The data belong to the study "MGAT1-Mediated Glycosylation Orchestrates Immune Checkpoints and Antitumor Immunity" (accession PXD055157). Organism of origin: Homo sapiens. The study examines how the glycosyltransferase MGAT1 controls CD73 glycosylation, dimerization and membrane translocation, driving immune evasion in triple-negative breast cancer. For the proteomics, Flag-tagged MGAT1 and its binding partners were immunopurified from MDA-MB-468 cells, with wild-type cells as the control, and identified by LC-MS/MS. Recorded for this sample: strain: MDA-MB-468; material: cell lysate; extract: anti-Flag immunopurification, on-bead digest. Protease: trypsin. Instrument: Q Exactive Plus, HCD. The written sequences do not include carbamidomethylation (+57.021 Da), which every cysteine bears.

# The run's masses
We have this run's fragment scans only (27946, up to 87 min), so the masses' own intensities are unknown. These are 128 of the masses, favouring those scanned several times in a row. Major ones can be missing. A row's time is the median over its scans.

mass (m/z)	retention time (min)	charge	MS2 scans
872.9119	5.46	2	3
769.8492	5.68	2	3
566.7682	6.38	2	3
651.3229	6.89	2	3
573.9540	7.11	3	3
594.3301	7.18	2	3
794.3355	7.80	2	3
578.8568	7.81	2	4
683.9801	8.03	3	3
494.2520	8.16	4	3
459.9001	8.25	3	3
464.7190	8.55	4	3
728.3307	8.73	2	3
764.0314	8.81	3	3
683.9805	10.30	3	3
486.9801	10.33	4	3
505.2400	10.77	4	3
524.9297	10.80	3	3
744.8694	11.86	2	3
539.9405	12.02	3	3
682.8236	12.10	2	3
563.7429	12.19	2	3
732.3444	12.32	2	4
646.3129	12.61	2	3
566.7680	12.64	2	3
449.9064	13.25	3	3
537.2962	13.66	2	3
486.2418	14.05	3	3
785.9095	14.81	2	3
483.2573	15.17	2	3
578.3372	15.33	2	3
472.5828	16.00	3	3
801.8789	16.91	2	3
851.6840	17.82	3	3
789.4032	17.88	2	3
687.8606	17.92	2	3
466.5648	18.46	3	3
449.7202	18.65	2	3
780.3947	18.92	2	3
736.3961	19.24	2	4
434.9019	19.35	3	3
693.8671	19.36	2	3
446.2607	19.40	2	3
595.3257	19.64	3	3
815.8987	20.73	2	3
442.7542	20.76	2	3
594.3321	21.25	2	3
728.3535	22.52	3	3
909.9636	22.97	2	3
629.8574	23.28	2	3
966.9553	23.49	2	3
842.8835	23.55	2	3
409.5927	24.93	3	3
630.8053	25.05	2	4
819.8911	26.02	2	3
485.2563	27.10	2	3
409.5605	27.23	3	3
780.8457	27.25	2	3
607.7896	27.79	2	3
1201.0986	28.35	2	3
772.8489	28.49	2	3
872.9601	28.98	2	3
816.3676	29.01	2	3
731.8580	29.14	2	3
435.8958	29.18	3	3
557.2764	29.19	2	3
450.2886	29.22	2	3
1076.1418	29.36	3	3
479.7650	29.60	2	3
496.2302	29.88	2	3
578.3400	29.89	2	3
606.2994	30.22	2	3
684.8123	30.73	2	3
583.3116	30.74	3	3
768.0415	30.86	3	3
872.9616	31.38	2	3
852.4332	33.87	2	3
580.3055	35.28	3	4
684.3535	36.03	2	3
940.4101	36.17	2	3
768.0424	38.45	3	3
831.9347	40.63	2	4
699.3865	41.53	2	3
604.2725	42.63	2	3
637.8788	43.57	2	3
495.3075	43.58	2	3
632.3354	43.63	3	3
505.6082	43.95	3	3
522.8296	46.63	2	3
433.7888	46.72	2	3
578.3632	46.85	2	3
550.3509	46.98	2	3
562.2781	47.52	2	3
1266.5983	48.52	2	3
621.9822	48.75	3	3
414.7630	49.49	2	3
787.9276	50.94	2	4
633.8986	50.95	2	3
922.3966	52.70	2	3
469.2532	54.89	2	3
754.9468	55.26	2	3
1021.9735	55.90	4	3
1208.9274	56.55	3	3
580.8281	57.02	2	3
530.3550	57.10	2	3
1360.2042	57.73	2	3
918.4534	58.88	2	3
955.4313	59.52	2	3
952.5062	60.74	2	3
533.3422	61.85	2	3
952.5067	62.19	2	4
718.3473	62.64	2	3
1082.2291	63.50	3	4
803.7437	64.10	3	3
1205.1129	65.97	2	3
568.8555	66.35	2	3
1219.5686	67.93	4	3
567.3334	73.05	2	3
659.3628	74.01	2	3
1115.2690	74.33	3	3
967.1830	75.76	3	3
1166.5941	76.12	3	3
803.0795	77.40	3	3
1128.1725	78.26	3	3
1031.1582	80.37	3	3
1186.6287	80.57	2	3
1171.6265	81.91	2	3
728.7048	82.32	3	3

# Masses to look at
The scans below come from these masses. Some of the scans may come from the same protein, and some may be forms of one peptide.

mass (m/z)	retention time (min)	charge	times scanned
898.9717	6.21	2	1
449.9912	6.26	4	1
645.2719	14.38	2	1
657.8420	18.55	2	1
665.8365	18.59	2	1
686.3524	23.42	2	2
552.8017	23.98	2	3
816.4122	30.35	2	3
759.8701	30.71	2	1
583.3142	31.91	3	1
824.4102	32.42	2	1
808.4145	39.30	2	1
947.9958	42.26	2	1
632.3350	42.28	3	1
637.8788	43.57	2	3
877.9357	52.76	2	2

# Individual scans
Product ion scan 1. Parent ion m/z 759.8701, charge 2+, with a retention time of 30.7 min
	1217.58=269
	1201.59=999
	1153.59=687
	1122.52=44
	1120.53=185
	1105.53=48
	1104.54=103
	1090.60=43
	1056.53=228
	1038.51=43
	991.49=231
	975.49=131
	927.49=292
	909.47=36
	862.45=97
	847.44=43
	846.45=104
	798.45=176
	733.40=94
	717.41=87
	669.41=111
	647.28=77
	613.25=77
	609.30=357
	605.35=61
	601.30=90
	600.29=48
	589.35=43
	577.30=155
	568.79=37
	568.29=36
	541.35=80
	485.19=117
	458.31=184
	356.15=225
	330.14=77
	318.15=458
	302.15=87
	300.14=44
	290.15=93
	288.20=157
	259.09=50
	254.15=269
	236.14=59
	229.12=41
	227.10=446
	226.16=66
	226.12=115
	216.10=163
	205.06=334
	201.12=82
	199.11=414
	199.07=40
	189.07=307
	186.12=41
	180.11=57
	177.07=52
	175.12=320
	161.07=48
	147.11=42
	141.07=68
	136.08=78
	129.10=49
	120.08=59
Rank 1: M[Oxidation]GIPEEEQMGLLR (55%); else MGIPEEEQM[Oxidation]GLLR (40%)
The site of the modification is ambiguous.
Peaks accounted for, assuming the first: [(141.07, "b2-64"), (175.12, "y1"), (177.07, "a2"), (205.06, "b2"), (254.15, "b3-64"), (288.20, "y2"), (290.15, "a3"), (300.14, "b3-18"), (302.15, "internal MGL"), (318.15, "b3"), (356.15, "internal PEE"), (458.31, "y4"), (485.19, "internal PEEE"), (589.35, "y5"), (601.30, "y10^2+"), (613.25, "internal PEEEQ"), (717.41, "y6"), (846.45, "y7"), (975.49, "y8"), (1104.54, "y9"), (1201.59, "y10")]

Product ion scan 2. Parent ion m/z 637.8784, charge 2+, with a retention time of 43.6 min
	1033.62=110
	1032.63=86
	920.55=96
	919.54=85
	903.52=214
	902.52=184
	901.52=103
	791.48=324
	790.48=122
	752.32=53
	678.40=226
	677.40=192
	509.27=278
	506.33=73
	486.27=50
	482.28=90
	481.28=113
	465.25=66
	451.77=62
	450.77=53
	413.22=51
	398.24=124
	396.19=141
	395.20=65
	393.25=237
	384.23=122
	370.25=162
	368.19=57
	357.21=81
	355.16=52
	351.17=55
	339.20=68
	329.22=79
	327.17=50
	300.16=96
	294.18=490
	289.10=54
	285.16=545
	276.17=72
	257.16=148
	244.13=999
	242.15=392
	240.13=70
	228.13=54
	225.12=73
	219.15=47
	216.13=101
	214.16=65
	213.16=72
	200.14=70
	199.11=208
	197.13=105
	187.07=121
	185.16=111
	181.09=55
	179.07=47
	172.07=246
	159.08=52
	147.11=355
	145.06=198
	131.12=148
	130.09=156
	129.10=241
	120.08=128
Rank 1: SGVLQLGNIVFK (99%)
Peaks accounted for: [(120.08, "Imm-F"), (129.10, "y1-18"), (130.09, "y1-17"), (145.06, "b2"), (147.11, "y1"), (216.13, "a3"), (244.13, "b3"), (276.17, "y2-18"), (285.16, "internal LGN"), (294.18, "y2"), (329.22, "a4"), (339.20, "y6^2+"), (357.21, "b4"), (384.23, "internal GNIV"), (393.25, "y3"), (398.24, "internal GVLQ"), (413.22, "internal QLGN"), (506.33, "y4"), (677.40, "y6"), (790.48, "y7"), (901.52, "y8-17")]

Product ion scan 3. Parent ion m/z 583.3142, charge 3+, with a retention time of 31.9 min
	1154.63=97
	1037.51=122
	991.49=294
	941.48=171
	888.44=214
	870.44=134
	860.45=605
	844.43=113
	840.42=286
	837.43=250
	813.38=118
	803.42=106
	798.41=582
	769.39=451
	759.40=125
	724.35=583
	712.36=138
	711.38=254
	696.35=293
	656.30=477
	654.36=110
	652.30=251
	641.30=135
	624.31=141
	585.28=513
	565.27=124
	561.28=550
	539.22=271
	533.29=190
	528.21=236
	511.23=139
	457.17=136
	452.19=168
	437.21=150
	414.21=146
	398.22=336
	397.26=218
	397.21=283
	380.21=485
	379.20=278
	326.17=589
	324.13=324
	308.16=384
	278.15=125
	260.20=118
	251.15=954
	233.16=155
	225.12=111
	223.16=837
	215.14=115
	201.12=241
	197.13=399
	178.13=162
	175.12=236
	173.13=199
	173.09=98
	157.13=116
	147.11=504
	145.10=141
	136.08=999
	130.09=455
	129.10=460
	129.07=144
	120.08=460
Rank 1: HIFYYLLSGAGEHLK (99%)
Peaks accounted for: [(120.08, "Imm-F"), (129.07, "internal GA"), (129.10, "y1-18"), (130.09, "y1-17"), (136.08, "Imm-Y"), (147.11, "y1"), (173.13, "internal LS-28"), (201.12, "internal LS"), (223.16, "a2"), (251.15, "b2"), (260.20, "y2"), (324.13, "internal GEH"), (380.21, "b3-18"), (397.26, "y3"), (398.22, "b3"), (437.21, "internal GEHL"), (533.29, "a4"), (561.28, "b4"), (654.36, "y6"), (696.35, "a5"), (711.38, "y7"), (724.35, "b5"), (798.41, "y8"), (837.43, "b6")]

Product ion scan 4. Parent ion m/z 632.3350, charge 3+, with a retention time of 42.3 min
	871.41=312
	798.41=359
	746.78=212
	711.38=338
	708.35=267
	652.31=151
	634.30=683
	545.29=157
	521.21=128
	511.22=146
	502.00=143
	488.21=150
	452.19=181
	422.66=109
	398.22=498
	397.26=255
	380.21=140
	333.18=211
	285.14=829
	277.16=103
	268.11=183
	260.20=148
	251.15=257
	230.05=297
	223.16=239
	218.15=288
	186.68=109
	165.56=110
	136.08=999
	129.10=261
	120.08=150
Relative to scan 3, this peptide measures about 147.06 Da heavier. Shared peaks include that scan's y2, y3, y7 and y8. Moved by the same mass: that scan's b2 to 398.22 (b3 here), b4 to 708.35 (b5 here), b5 to 871.41 (b6 here).
Rank 1: FHIFYYLLSGAGEHLK (99%)
Peaks accounted for: [(120.08, "Imm-F"), (129.10, "y1-18"), (136.08, "Imm-Y"), (223.16, "internal HI-28"), (251.15, "internal HI"), (260.20, "y2"), (277.16, "internal YL"), (285.14, "b2"), (380.21, "b3-18"), (397.26, "y3"), (398.22, "b3"), (545.29, "b4"), (708.35, "b5"), (711.38, "y7"), (798.41, "y8"), (871.41, "b6")]

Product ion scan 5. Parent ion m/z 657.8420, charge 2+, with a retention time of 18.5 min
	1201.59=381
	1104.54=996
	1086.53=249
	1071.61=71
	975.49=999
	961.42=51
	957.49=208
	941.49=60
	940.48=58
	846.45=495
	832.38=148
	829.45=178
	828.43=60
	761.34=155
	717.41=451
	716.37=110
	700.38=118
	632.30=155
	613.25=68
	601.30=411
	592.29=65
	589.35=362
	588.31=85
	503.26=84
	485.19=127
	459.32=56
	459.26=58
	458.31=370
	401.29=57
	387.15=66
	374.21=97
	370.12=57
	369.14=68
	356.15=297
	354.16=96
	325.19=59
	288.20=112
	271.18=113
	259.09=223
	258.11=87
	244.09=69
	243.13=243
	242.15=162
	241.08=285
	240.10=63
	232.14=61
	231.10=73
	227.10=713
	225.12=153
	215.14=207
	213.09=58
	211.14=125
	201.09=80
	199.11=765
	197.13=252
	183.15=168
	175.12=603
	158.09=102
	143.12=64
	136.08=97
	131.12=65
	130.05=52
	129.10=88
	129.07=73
Rank 1: IPEEEQMGLLR (99%)
Peaks accounted for: [(158.09, "y1-17"), (175.12, "y1"), (183.15, "a2"), (199.11, "internal PE-28"), (211.14, "b2"), (227.10, "internal PE"), (231.10, "internal EE-28"), (240.10, "internal EQ-18"), (241.08, "internal EE-18"), (258.11, "internal EQ"), (259.09, "internal EE"), (271.18, "y2-17"), (288.20, "y2"), (356.15, "internal PEE"), (369.14, "internal EEQ-18"), (387.15, "internal EEQ"), (401.29, "y3"), (458.31, "y4"), (485.19, "internal PEEE"), (589.35, "y5"), (592.29, "y10-18^2+"), (601.30, "y10^2+"), (613.25, "internal PEEEQ"), (700.38, "y6-17"), (717.41, "y6"), (828.43, "y7-18"), (846.45, "y7"), (957.49, "y8-18"), (975.49, "y8"), (1086.53, "y9-18"), (1104.54, "y9"), (1201.59, "y10")]

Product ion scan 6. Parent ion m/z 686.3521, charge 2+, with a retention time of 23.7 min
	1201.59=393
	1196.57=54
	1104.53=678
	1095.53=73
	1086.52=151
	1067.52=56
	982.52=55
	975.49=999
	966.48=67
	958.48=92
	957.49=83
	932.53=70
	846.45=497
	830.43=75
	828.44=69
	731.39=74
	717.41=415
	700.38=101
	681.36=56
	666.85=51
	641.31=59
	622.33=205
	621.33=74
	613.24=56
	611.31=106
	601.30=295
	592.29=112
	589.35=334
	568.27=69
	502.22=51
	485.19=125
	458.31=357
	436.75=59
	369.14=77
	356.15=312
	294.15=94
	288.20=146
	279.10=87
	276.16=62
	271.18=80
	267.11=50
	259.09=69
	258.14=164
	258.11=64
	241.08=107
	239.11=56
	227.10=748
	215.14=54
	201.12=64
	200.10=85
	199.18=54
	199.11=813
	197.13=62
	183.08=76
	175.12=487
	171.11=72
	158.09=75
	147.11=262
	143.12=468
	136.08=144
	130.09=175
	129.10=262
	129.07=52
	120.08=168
Compared with scan 5, the neutral mass is about 57.02 Da heavier. The peaks in common include that scan's y4, y5, y6, y7, y8, y9, y10 and y10^2+.
Rank 1: GIPEEEQMGLLR (99%)
Peaks accounted for: [(143.12, "a2"), (158.09, "y1-17"), (171.11, "b2"), (175.12, "y1"), (199.11, "internal PE-28"), (227.10, "internal PE"), (241.08, "internal EE-18"), (258.11, "internal EQ"), (259.09, "internal EE"), (271.18, "y2-17"), (288.20, "y2"), (356.15, "internal PEE"), (458.31, "y4"), (485.19, "internal PEEE"), (589.35, "y5"), (592.29, "y10-18^2+"), (601.30, "y10^2+"), (700.38, "y6-17"), (717.41, "y6"), (828.44, "y7-18"), (846.45, "y7"), (957.49, "y8-18"), (975.49, "y8"), (1086.52, "y9-18"), (1104.53, "y9"), (1201.59, "y10")]

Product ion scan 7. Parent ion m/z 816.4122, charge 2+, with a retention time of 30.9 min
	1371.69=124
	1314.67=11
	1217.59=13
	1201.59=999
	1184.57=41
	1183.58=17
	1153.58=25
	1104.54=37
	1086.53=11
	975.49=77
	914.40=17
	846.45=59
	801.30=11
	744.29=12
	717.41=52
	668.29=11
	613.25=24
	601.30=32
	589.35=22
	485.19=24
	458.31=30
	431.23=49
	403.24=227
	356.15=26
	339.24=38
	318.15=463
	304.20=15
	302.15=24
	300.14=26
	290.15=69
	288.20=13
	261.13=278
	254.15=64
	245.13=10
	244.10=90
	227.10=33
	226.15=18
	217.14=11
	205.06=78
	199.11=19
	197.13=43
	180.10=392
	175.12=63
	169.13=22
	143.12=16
Relative to scan 6, this peptide measures about 260.12 Da heavier. The peaks in common include that scan's y4, y5, y6, y7, y8, y9, y10 and y10^2+. Shifted by that mass: scan 6's b2 to 431.23 (b4 here).
Rank 1: IM[Oxidation]GIPEEEQMGLLR (99%)
Peaks accounted for: [(175.12, "y1"), (197.13, "b2-64"), (199.11, "internal PE-28"), (205.06, "internal M[Oxidation]G"), (227.10, "internal PE"), (254.15, "b3-64"), (261.13, "b2"), (288.20, "y2"), (290.15, "a3"), (300.14, "b3-18"), (302.15, "internal MGL"), (318.15, "b3"), (356.15, "internal PEE"), (403.24, "a4"), (431.23, "b4"), (458.31, "y4"), (485.19, "internal PEEE"), (589.35, "y5"), (601.30, "y10^2+"), (613.25, "internal PEEEQ"), (717.41, "y6"), (744.29, "internal PEEEQM"), (846.45, "y7"), (975.49, "y8"), (1086.53, "y9-18"), (1104.54, "y9"), (1183.58, "y10-18"), (1184.57, "y10-17"), (1201.59, "y10"), (1314.67, "y11"), (1371.69, "y12")]

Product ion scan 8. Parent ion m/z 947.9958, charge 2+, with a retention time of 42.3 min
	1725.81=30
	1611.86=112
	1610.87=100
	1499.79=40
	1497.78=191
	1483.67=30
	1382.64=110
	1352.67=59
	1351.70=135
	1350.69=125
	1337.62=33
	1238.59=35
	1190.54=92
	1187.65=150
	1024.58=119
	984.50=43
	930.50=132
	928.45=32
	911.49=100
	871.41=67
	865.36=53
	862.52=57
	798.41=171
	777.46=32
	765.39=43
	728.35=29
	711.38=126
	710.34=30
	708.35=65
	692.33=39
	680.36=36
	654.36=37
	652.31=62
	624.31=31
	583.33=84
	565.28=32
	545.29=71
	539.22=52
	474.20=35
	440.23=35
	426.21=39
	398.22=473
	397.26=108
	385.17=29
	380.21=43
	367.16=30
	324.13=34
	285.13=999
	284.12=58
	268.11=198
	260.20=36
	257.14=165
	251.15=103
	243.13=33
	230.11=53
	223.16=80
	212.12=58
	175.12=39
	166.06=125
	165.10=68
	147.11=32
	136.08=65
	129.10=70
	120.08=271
The same neutral mass as scan 4, at another charge and at about the same time. The peaks in common include scan 4's b3, b4, b5, b6, y2, y3, y7 and y8.
Rank 1: FHIFYYLLSGAGEHLK (99%)
Peaks accounted for: [(120.08, "Imm-F"), (129.10, "y1-18"), (136.08, "Imm-Y"), (147.11, "y1"), (223.16, "internal HI-28"), (251.15, "internal HI"), (257.14, "a2"), (260.20, "y2"), (285.13, "b2"), (324.13, "internal GEH"), (380.21, "b3-18"), (397.26, "y3"), (398.22, "b3"), (474.20, "internal FYY"), (545.29, "b4"), (583.33, "y5"), (654.36, "y6"), (680.36, "a5"), (708.35, "b5"), (711.38, "y7"), (798.41, "y8"), (871.41, "b6"), (911.49, "y9"), (984.50, "b7"), (1024.58, "y10"), (1187.65, "y11"), (1350.69, "y12"), (1351.70, "b12-18"), (1497.78, "y13"), (1610.87, "y14"), (1611.86, "y14 M+1")]

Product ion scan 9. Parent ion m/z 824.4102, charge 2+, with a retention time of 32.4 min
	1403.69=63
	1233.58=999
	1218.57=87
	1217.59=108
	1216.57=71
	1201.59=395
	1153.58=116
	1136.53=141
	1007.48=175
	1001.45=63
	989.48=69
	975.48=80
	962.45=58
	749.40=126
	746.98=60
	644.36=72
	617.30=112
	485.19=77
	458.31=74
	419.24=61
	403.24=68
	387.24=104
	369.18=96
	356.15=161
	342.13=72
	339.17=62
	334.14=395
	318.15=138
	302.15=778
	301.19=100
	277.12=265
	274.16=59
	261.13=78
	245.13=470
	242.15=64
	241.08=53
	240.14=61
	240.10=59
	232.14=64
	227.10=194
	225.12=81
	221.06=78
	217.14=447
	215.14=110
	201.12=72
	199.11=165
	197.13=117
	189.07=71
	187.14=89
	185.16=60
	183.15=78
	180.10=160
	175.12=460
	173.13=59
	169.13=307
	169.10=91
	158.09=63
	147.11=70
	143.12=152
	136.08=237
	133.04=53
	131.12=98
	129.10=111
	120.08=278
Rank 1: IMGIPEEEQM[Dioxidation]GLLR (90%)
Peaks accounted for: [(158.09, "y1-17"), (175.12, "y1"), (189.07, "internal MG"), (199.11, "internal PE-28"), (217.14, "a2"), (221.06, "internal M[Dioxidation]G"), (227.10, "internal PE"), (245.13, "b2"), (274.16, "a3"), (302.15, "b3"), (334.14, "internal M[Dioxidation]GL"), (356.15, "internal PEE"), (458.31, "y4"), (485.19, "internal PEEE"), (617.30, "y10^2+"), (749.40, "y6"), (989.48, "y8-18"), (1007.48, "y8"), (1136.53, "y9"), (1233.58, "y10"), (1403.69, "y12")]

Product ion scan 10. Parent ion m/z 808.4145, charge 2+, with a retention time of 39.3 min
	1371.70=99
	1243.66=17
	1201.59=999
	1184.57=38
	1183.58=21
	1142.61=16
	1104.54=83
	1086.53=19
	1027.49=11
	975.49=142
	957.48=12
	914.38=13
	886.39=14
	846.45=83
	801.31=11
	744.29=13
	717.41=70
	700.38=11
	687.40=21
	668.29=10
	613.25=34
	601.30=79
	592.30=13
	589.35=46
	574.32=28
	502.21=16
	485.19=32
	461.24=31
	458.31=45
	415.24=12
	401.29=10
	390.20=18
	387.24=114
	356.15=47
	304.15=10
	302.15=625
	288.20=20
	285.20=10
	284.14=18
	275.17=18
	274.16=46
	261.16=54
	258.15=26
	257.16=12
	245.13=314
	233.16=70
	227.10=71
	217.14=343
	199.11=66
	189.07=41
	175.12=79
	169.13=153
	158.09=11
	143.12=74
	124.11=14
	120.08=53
Relative to scan 7, the neutral mass is about 16.00 Da lighter. The peaks in common include scan 7's y5, y6, y7, y8, y9, y10, y10^2+ and y12. Shifted by that mass: that scan's b2 to 245.13, b3 to 302.15, b4 to 415.24.
Rank 1: IMGIPEEEQMGLLR (99%)
Peaks accounted for: [(158.09, "y1-17"), (175.12, "y1"), (189.07, "internal MG"), (199.11, "internal PE-28"), (217.14, "a2"), (227.10, "internal PE"), (245.13, "b2"), (274.16, "a3"), (284.14, "b3-18"), (288.20, "y2"), (302.15, "b3"), (356.15, "internal PEE"), (387.24, "a4"), (401.29, "y3"), (415.24, "b4"), (458.31, "y4"), (485.19, "internal PEEE"), (589.35, "y5"), (592.30, "y10-18^2+"), (601.30, "y10^2+"), (613.25, "internal PEEEQ"), (700.38, "y6-17"), (717.41, "y6"), (744.29, "internal PEEEQM"), (846.45, "y7"), (957.48, "y8-18"), (975.49, "y8"), (1086.53, "y9-18"), (1104.54, "y9"), (1183.58, "y10-18"), (1184.57, "y10-17"), (1201.59, "y10"), (1371.70, "y12")]

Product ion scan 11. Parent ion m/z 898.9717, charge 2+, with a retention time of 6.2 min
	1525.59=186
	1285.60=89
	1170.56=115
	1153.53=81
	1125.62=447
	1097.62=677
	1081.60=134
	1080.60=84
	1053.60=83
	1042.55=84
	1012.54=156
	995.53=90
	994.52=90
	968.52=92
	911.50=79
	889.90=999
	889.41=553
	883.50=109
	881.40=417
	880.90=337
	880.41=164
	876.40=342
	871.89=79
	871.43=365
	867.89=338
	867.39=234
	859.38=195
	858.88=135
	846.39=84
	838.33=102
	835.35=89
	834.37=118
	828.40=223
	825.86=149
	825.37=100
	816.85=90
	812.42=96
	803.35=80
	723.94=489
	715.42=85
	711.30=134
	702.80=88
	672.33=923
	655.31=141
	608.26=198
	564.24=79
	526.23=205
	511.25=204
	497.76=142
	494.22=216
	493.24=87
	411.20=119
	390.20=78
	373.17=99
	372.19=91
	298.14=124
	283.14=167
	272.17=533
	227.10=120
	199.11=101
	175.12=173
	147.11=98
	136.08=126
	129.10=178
Rank 1: RFLSNGHVTIPGQQDK (80%); else other (20%)
Peaks accounted for: [(129.10, "y1-18"), (147.11, "y1"), (372.19, "y3-18"), (373.17, "y3-17"), (390.20, "y3"), (497.76, "b9-18^2+"), (655.31, "y6-17"), (672.33, "y6"), (812.42, "b7"), (968.52, "y9-17"), (994.52, "b9-18"), (995.53, "b9-18 M+1"), (1012.54, "b9"), (1097.62, "a10"), (1125.62, "b10")]

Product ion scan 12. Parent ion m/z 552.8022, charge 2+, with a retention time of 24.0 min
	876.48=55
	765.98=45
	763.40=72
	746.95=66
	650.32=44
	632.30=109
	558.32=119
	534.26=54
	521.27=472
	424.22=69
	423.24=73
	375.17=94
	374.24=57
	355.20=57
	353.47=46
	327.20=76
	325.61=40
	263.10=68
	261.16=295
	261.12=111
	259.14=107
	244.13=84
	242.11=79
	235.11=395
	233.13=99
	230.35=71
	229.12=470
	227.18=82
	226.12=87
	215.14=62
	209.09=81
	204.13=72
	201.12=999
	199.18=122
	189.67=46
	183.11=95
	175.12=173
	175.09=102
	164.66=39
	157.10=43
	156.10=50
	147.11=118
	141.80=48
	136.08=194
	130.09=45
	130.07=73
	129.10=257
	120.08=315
Rank 1: DLLLEPYNK (99%)
Peaks accounted for: [(129.10, "y1-18"), (130.09, "y1-17"), (136.08, "Imm-Y"), (147.11, "y1"), (199.18, "internal LL-28"), (201.12, "a2"), (227.18, "internal LL"), (229.12, "b2"), (233.13, "internal PY-28"), (244.13, "y2-17"), (261.12, "internal PY"), (261.16, "y2"), (375.17, "internal PYN"), (424.22, "y3"), (521.27, "y4"), (632.30, "y5-18"), (650.32, "y5"), (763.40, "y6"), (876.48, "y7")]

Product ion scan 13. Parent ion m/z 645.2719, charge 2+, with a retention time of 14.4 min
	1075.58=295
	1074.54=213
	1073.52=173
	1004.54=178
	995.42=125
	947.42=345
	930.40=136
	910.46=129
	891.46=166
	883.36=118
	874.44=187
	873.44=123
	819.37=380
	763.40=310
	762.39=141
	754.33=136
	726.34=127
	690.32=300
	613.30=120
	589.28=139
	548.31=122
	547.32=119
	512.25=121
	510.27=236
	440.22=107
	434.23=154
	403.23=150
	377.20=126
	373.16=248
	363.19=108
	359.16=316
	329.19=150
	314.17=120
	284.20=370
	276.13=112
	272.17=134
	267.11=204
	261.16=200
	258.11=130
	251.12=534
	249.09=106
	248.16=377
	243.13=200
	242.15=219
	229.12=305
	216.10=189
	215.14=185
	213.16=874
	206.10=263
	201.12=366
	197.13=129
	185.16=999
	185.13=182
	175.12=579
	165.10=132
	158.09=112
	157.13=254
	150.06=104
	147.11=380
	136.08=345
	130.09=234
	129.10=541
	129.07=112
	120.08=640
Rank 1: MFQETM[Oxidation]EAMR (60%); else other (40%)
Peaks accounted for: [(120.08, "Imm-F"), (158.09, "y1-17"), (175.12, "y1"), (251.12, "a2"), (377.20, "y3"), (589.28, "y5-64"), (690.32, "y6-64"), (754.33, "y6"), (819.37, "y7-64"), (883.36, "y7"), (947.42, "y8-64")]

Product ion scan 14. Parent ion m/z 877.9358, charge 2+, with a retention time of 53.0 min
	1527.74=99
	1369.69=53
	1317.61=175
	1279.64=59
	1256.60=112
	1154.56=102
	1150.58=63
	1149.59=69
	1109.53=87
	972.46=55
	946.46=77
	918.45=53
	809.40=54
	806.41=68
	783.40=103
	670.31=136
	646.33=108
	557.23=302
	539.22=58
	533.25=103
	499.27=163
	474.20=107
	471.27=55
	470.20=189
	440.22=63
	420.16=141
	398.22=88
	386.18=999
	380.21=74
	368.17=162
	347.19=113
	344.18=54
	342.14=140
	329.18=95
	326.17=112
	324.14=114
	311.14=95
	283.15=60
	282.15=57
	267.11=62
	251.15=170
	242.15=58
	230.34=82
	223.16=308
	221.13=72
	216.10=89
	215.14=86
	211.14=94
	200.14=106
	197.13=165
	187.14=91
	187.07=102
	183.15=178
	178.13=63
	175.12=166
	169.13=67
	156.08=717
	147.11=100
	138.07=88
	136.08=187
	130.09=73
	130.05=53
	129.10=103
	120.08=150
Rank 1: TFHIFYYLLSGAGEH (99%)
Peaks accounted for: [(120.08, "Imm-F"), (136.08, "Imm-Y"), (138.07, "y1-18"), (156.08, "y1"), (187.07, "internal GE"), (216.10, "internal SGA"), (221.13, "a2"), (223.16, "internal HI-28"), (251.15, "internal HI"), (267.11, "y2-18"), (283.15, "internal FY-28"), (311.14, "internal FY"), (329.18, "internal LSGA"), (342.14, "y3"), (368.17, "b3-18"), (386.18, "b3"), (398.22, "internal FHI"), (440.22, "internal YYL"), (470.20, "y5"), (474.20, "internal FYY"), (499.27, "b4"), (539.22, "y6-18"), (557.23, "y6"), (646.33, "b5"), (670.31, "y7"), (783.40, "y8"), (809.40, "b6"), (946.46, "y9"), (972.46, "b7"), (1109.53, "y10"), (1256.60, "y11")]

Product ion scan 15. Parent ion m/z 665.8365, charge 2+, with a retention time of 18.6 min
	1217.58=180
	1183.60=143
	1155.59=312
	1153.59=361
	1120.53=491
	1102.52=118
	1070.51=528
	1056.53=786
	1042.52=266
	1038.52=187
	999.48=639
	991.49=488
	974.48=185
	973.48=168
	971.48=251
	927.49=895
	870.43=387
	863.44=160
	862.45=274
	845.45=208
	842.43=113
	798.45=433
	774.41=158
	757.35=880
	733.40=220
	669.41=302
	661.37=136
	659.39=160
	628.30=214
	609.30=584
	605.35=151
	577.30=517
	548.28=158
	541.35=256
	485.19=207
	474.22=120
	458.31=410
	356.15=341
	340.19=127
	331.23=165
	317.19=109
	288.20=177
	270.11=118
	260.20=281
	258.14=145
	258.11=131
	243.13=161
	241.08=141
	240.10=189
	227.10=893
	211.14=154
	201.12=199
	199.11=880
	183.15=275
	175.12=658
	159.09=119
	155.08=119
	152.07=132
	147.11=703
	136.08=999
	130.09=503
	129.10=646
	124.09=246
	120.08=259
Compared with scan 5, this peptide measures about 15.99 Da heavier. The peaks in common include scan 5's b2, y1, y2 and y4. Moved by the same mass: scan 5's y5 to 605.35, y6 to 733.40, y7 to 862.45, y8 to 991.49, y9 to 1120.53.
Rank 1: IPEEEQM[Oxidation]GLLR (99%)
Peaks accounted for: [(175.12, "y1"), (183.15, "a2"), (211.14, "b2"), (288.20, "y2"), (340.19, "b3"), (356.15, "internal PEE"), (458.31, "y4"), (485.19, "internal PEEE"), (541.35, "y5-64"), (577.30, "y10-64^2+"), (605.35, "y5"), (609.30, "y10^2+"), (669.41, "y6-64"), (733.40, "y6"), (798.45, "y7-64"), (862.45, "y7"), (927.49, "y8-64"), (973.48, "y8-18"), (974.48, "y8-18 M+1"), (991.49, "y8"), (1056.53, "y9-64"), (1102.52, "y9-18"), (1120.53, "y9"), (1153.59, "y10-64"), (1217.58, "y10")]

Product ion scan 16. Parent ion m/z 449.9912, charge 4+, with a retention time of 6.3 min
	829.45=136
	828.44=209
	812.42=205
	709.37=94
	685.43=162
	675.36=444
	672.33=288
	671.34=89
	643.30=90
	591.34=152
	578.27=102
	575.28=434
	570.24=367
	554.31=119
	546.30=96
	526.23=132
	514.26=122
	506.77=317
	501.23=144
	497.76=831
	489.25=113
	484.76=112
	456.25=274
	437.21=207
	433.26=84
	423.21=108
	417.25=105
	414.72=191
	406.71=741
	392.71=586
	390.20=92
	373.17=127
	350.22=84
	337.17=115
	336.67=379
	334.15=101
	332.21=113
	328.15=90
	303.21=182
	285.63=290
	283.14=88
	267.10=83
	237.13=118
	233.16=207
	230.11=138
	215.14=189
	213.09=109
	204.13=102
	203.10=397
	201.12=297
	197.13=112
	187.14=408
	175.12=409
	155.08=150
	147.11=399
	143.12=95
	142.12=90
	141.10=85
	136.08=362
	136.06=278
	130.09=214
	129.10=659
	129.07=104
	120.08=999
Rank 1: RFLSNGHVTIPGQQDK (99%)
Peaks accounted for: [(120.08, "Imm-F"), (129.10, "y1-18"), (130.09, "y1-17"), (147.11, "y1"), (155.08, "internal PG"), (187.14, "internal TI-28"), (197.13, "internal TI-18"), (201.12, "internal LS"), (215.14, "internal TI"), (237.13, "internal HV"), (283.14, "internal PGQ"), (328.15, "y6-17^2+"), (336.67, "y6^2+"), (373.17, "y3-17"), (390.20, "y3"), (406.71, "b7^2+"), (456.25, "b8^2+"), (484.76, "y9-17^2+"), (497.76, "b9-18^2+"), (501.23, "y4-17"), (506.77, "b9^2+"), (526.23, "internal PGQQD"), (554.31, "b10-18^2+"), (575.28, "y5"), (672.33, "y6"), (675.36, "b6"), (812.42, "b7")]

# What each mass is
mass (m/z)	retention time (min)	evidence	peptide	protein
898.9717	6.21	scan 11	RFLSNGHVTIPGQQDK (uncertain)	MYH9, if the peptide is right
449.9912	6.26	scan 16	RFLSNGHVTIPGQQDK	MYH9
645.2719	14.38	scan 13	MFQETM[Oxidation]EAMR (uncertain)	MYH9, if the peptide is right
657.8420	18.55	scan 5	IPEEEQMGLLR	MYH9
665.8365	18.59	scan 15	IPEEEQM[Oxidation]GLLR	MYH9
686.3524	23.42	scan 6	GIPEEEQMGLLR	MYH9
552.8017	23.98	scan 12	DLLLEPYNK	MYH9
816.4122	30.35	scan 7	IM[Oxidation]GIPEEEQMGLLR	MYH9
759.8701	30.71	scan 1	M[Oxidation]GIPEEEQMGLLR (site uncertain)	MYH9
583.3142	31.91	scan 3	HIFYYLLSGAGEHLK	MYH9
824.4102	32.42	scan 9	IMGIPEEEQM[Dioxidation]GLLR	MYH9
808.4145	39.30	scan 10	IMGIPEEEQMGLLR	MYH9
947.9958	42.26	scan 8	FHIFYYLLSGAGEHLK	MYH9
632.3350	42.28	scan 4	FHIFYYLLSGAGEHLK	MYH9
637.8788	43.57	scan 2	SGVLQLGNIVFK	MYH9
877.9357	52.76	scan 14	TFHIFYYLLSGAGEH	MYH9

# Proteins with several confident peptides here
- Scans 1, 2, 3, 4, 5, 6, 7, 8, 9, 10, 12, 14, 15 and 16: 10 peptides of Myosin-9 (MYH9, P35579). These scans cover residues 273-289, 291-299, 301-316, 328-341 and 344-355 of its 1960 residues. Scans 11 and 13 may belong here too.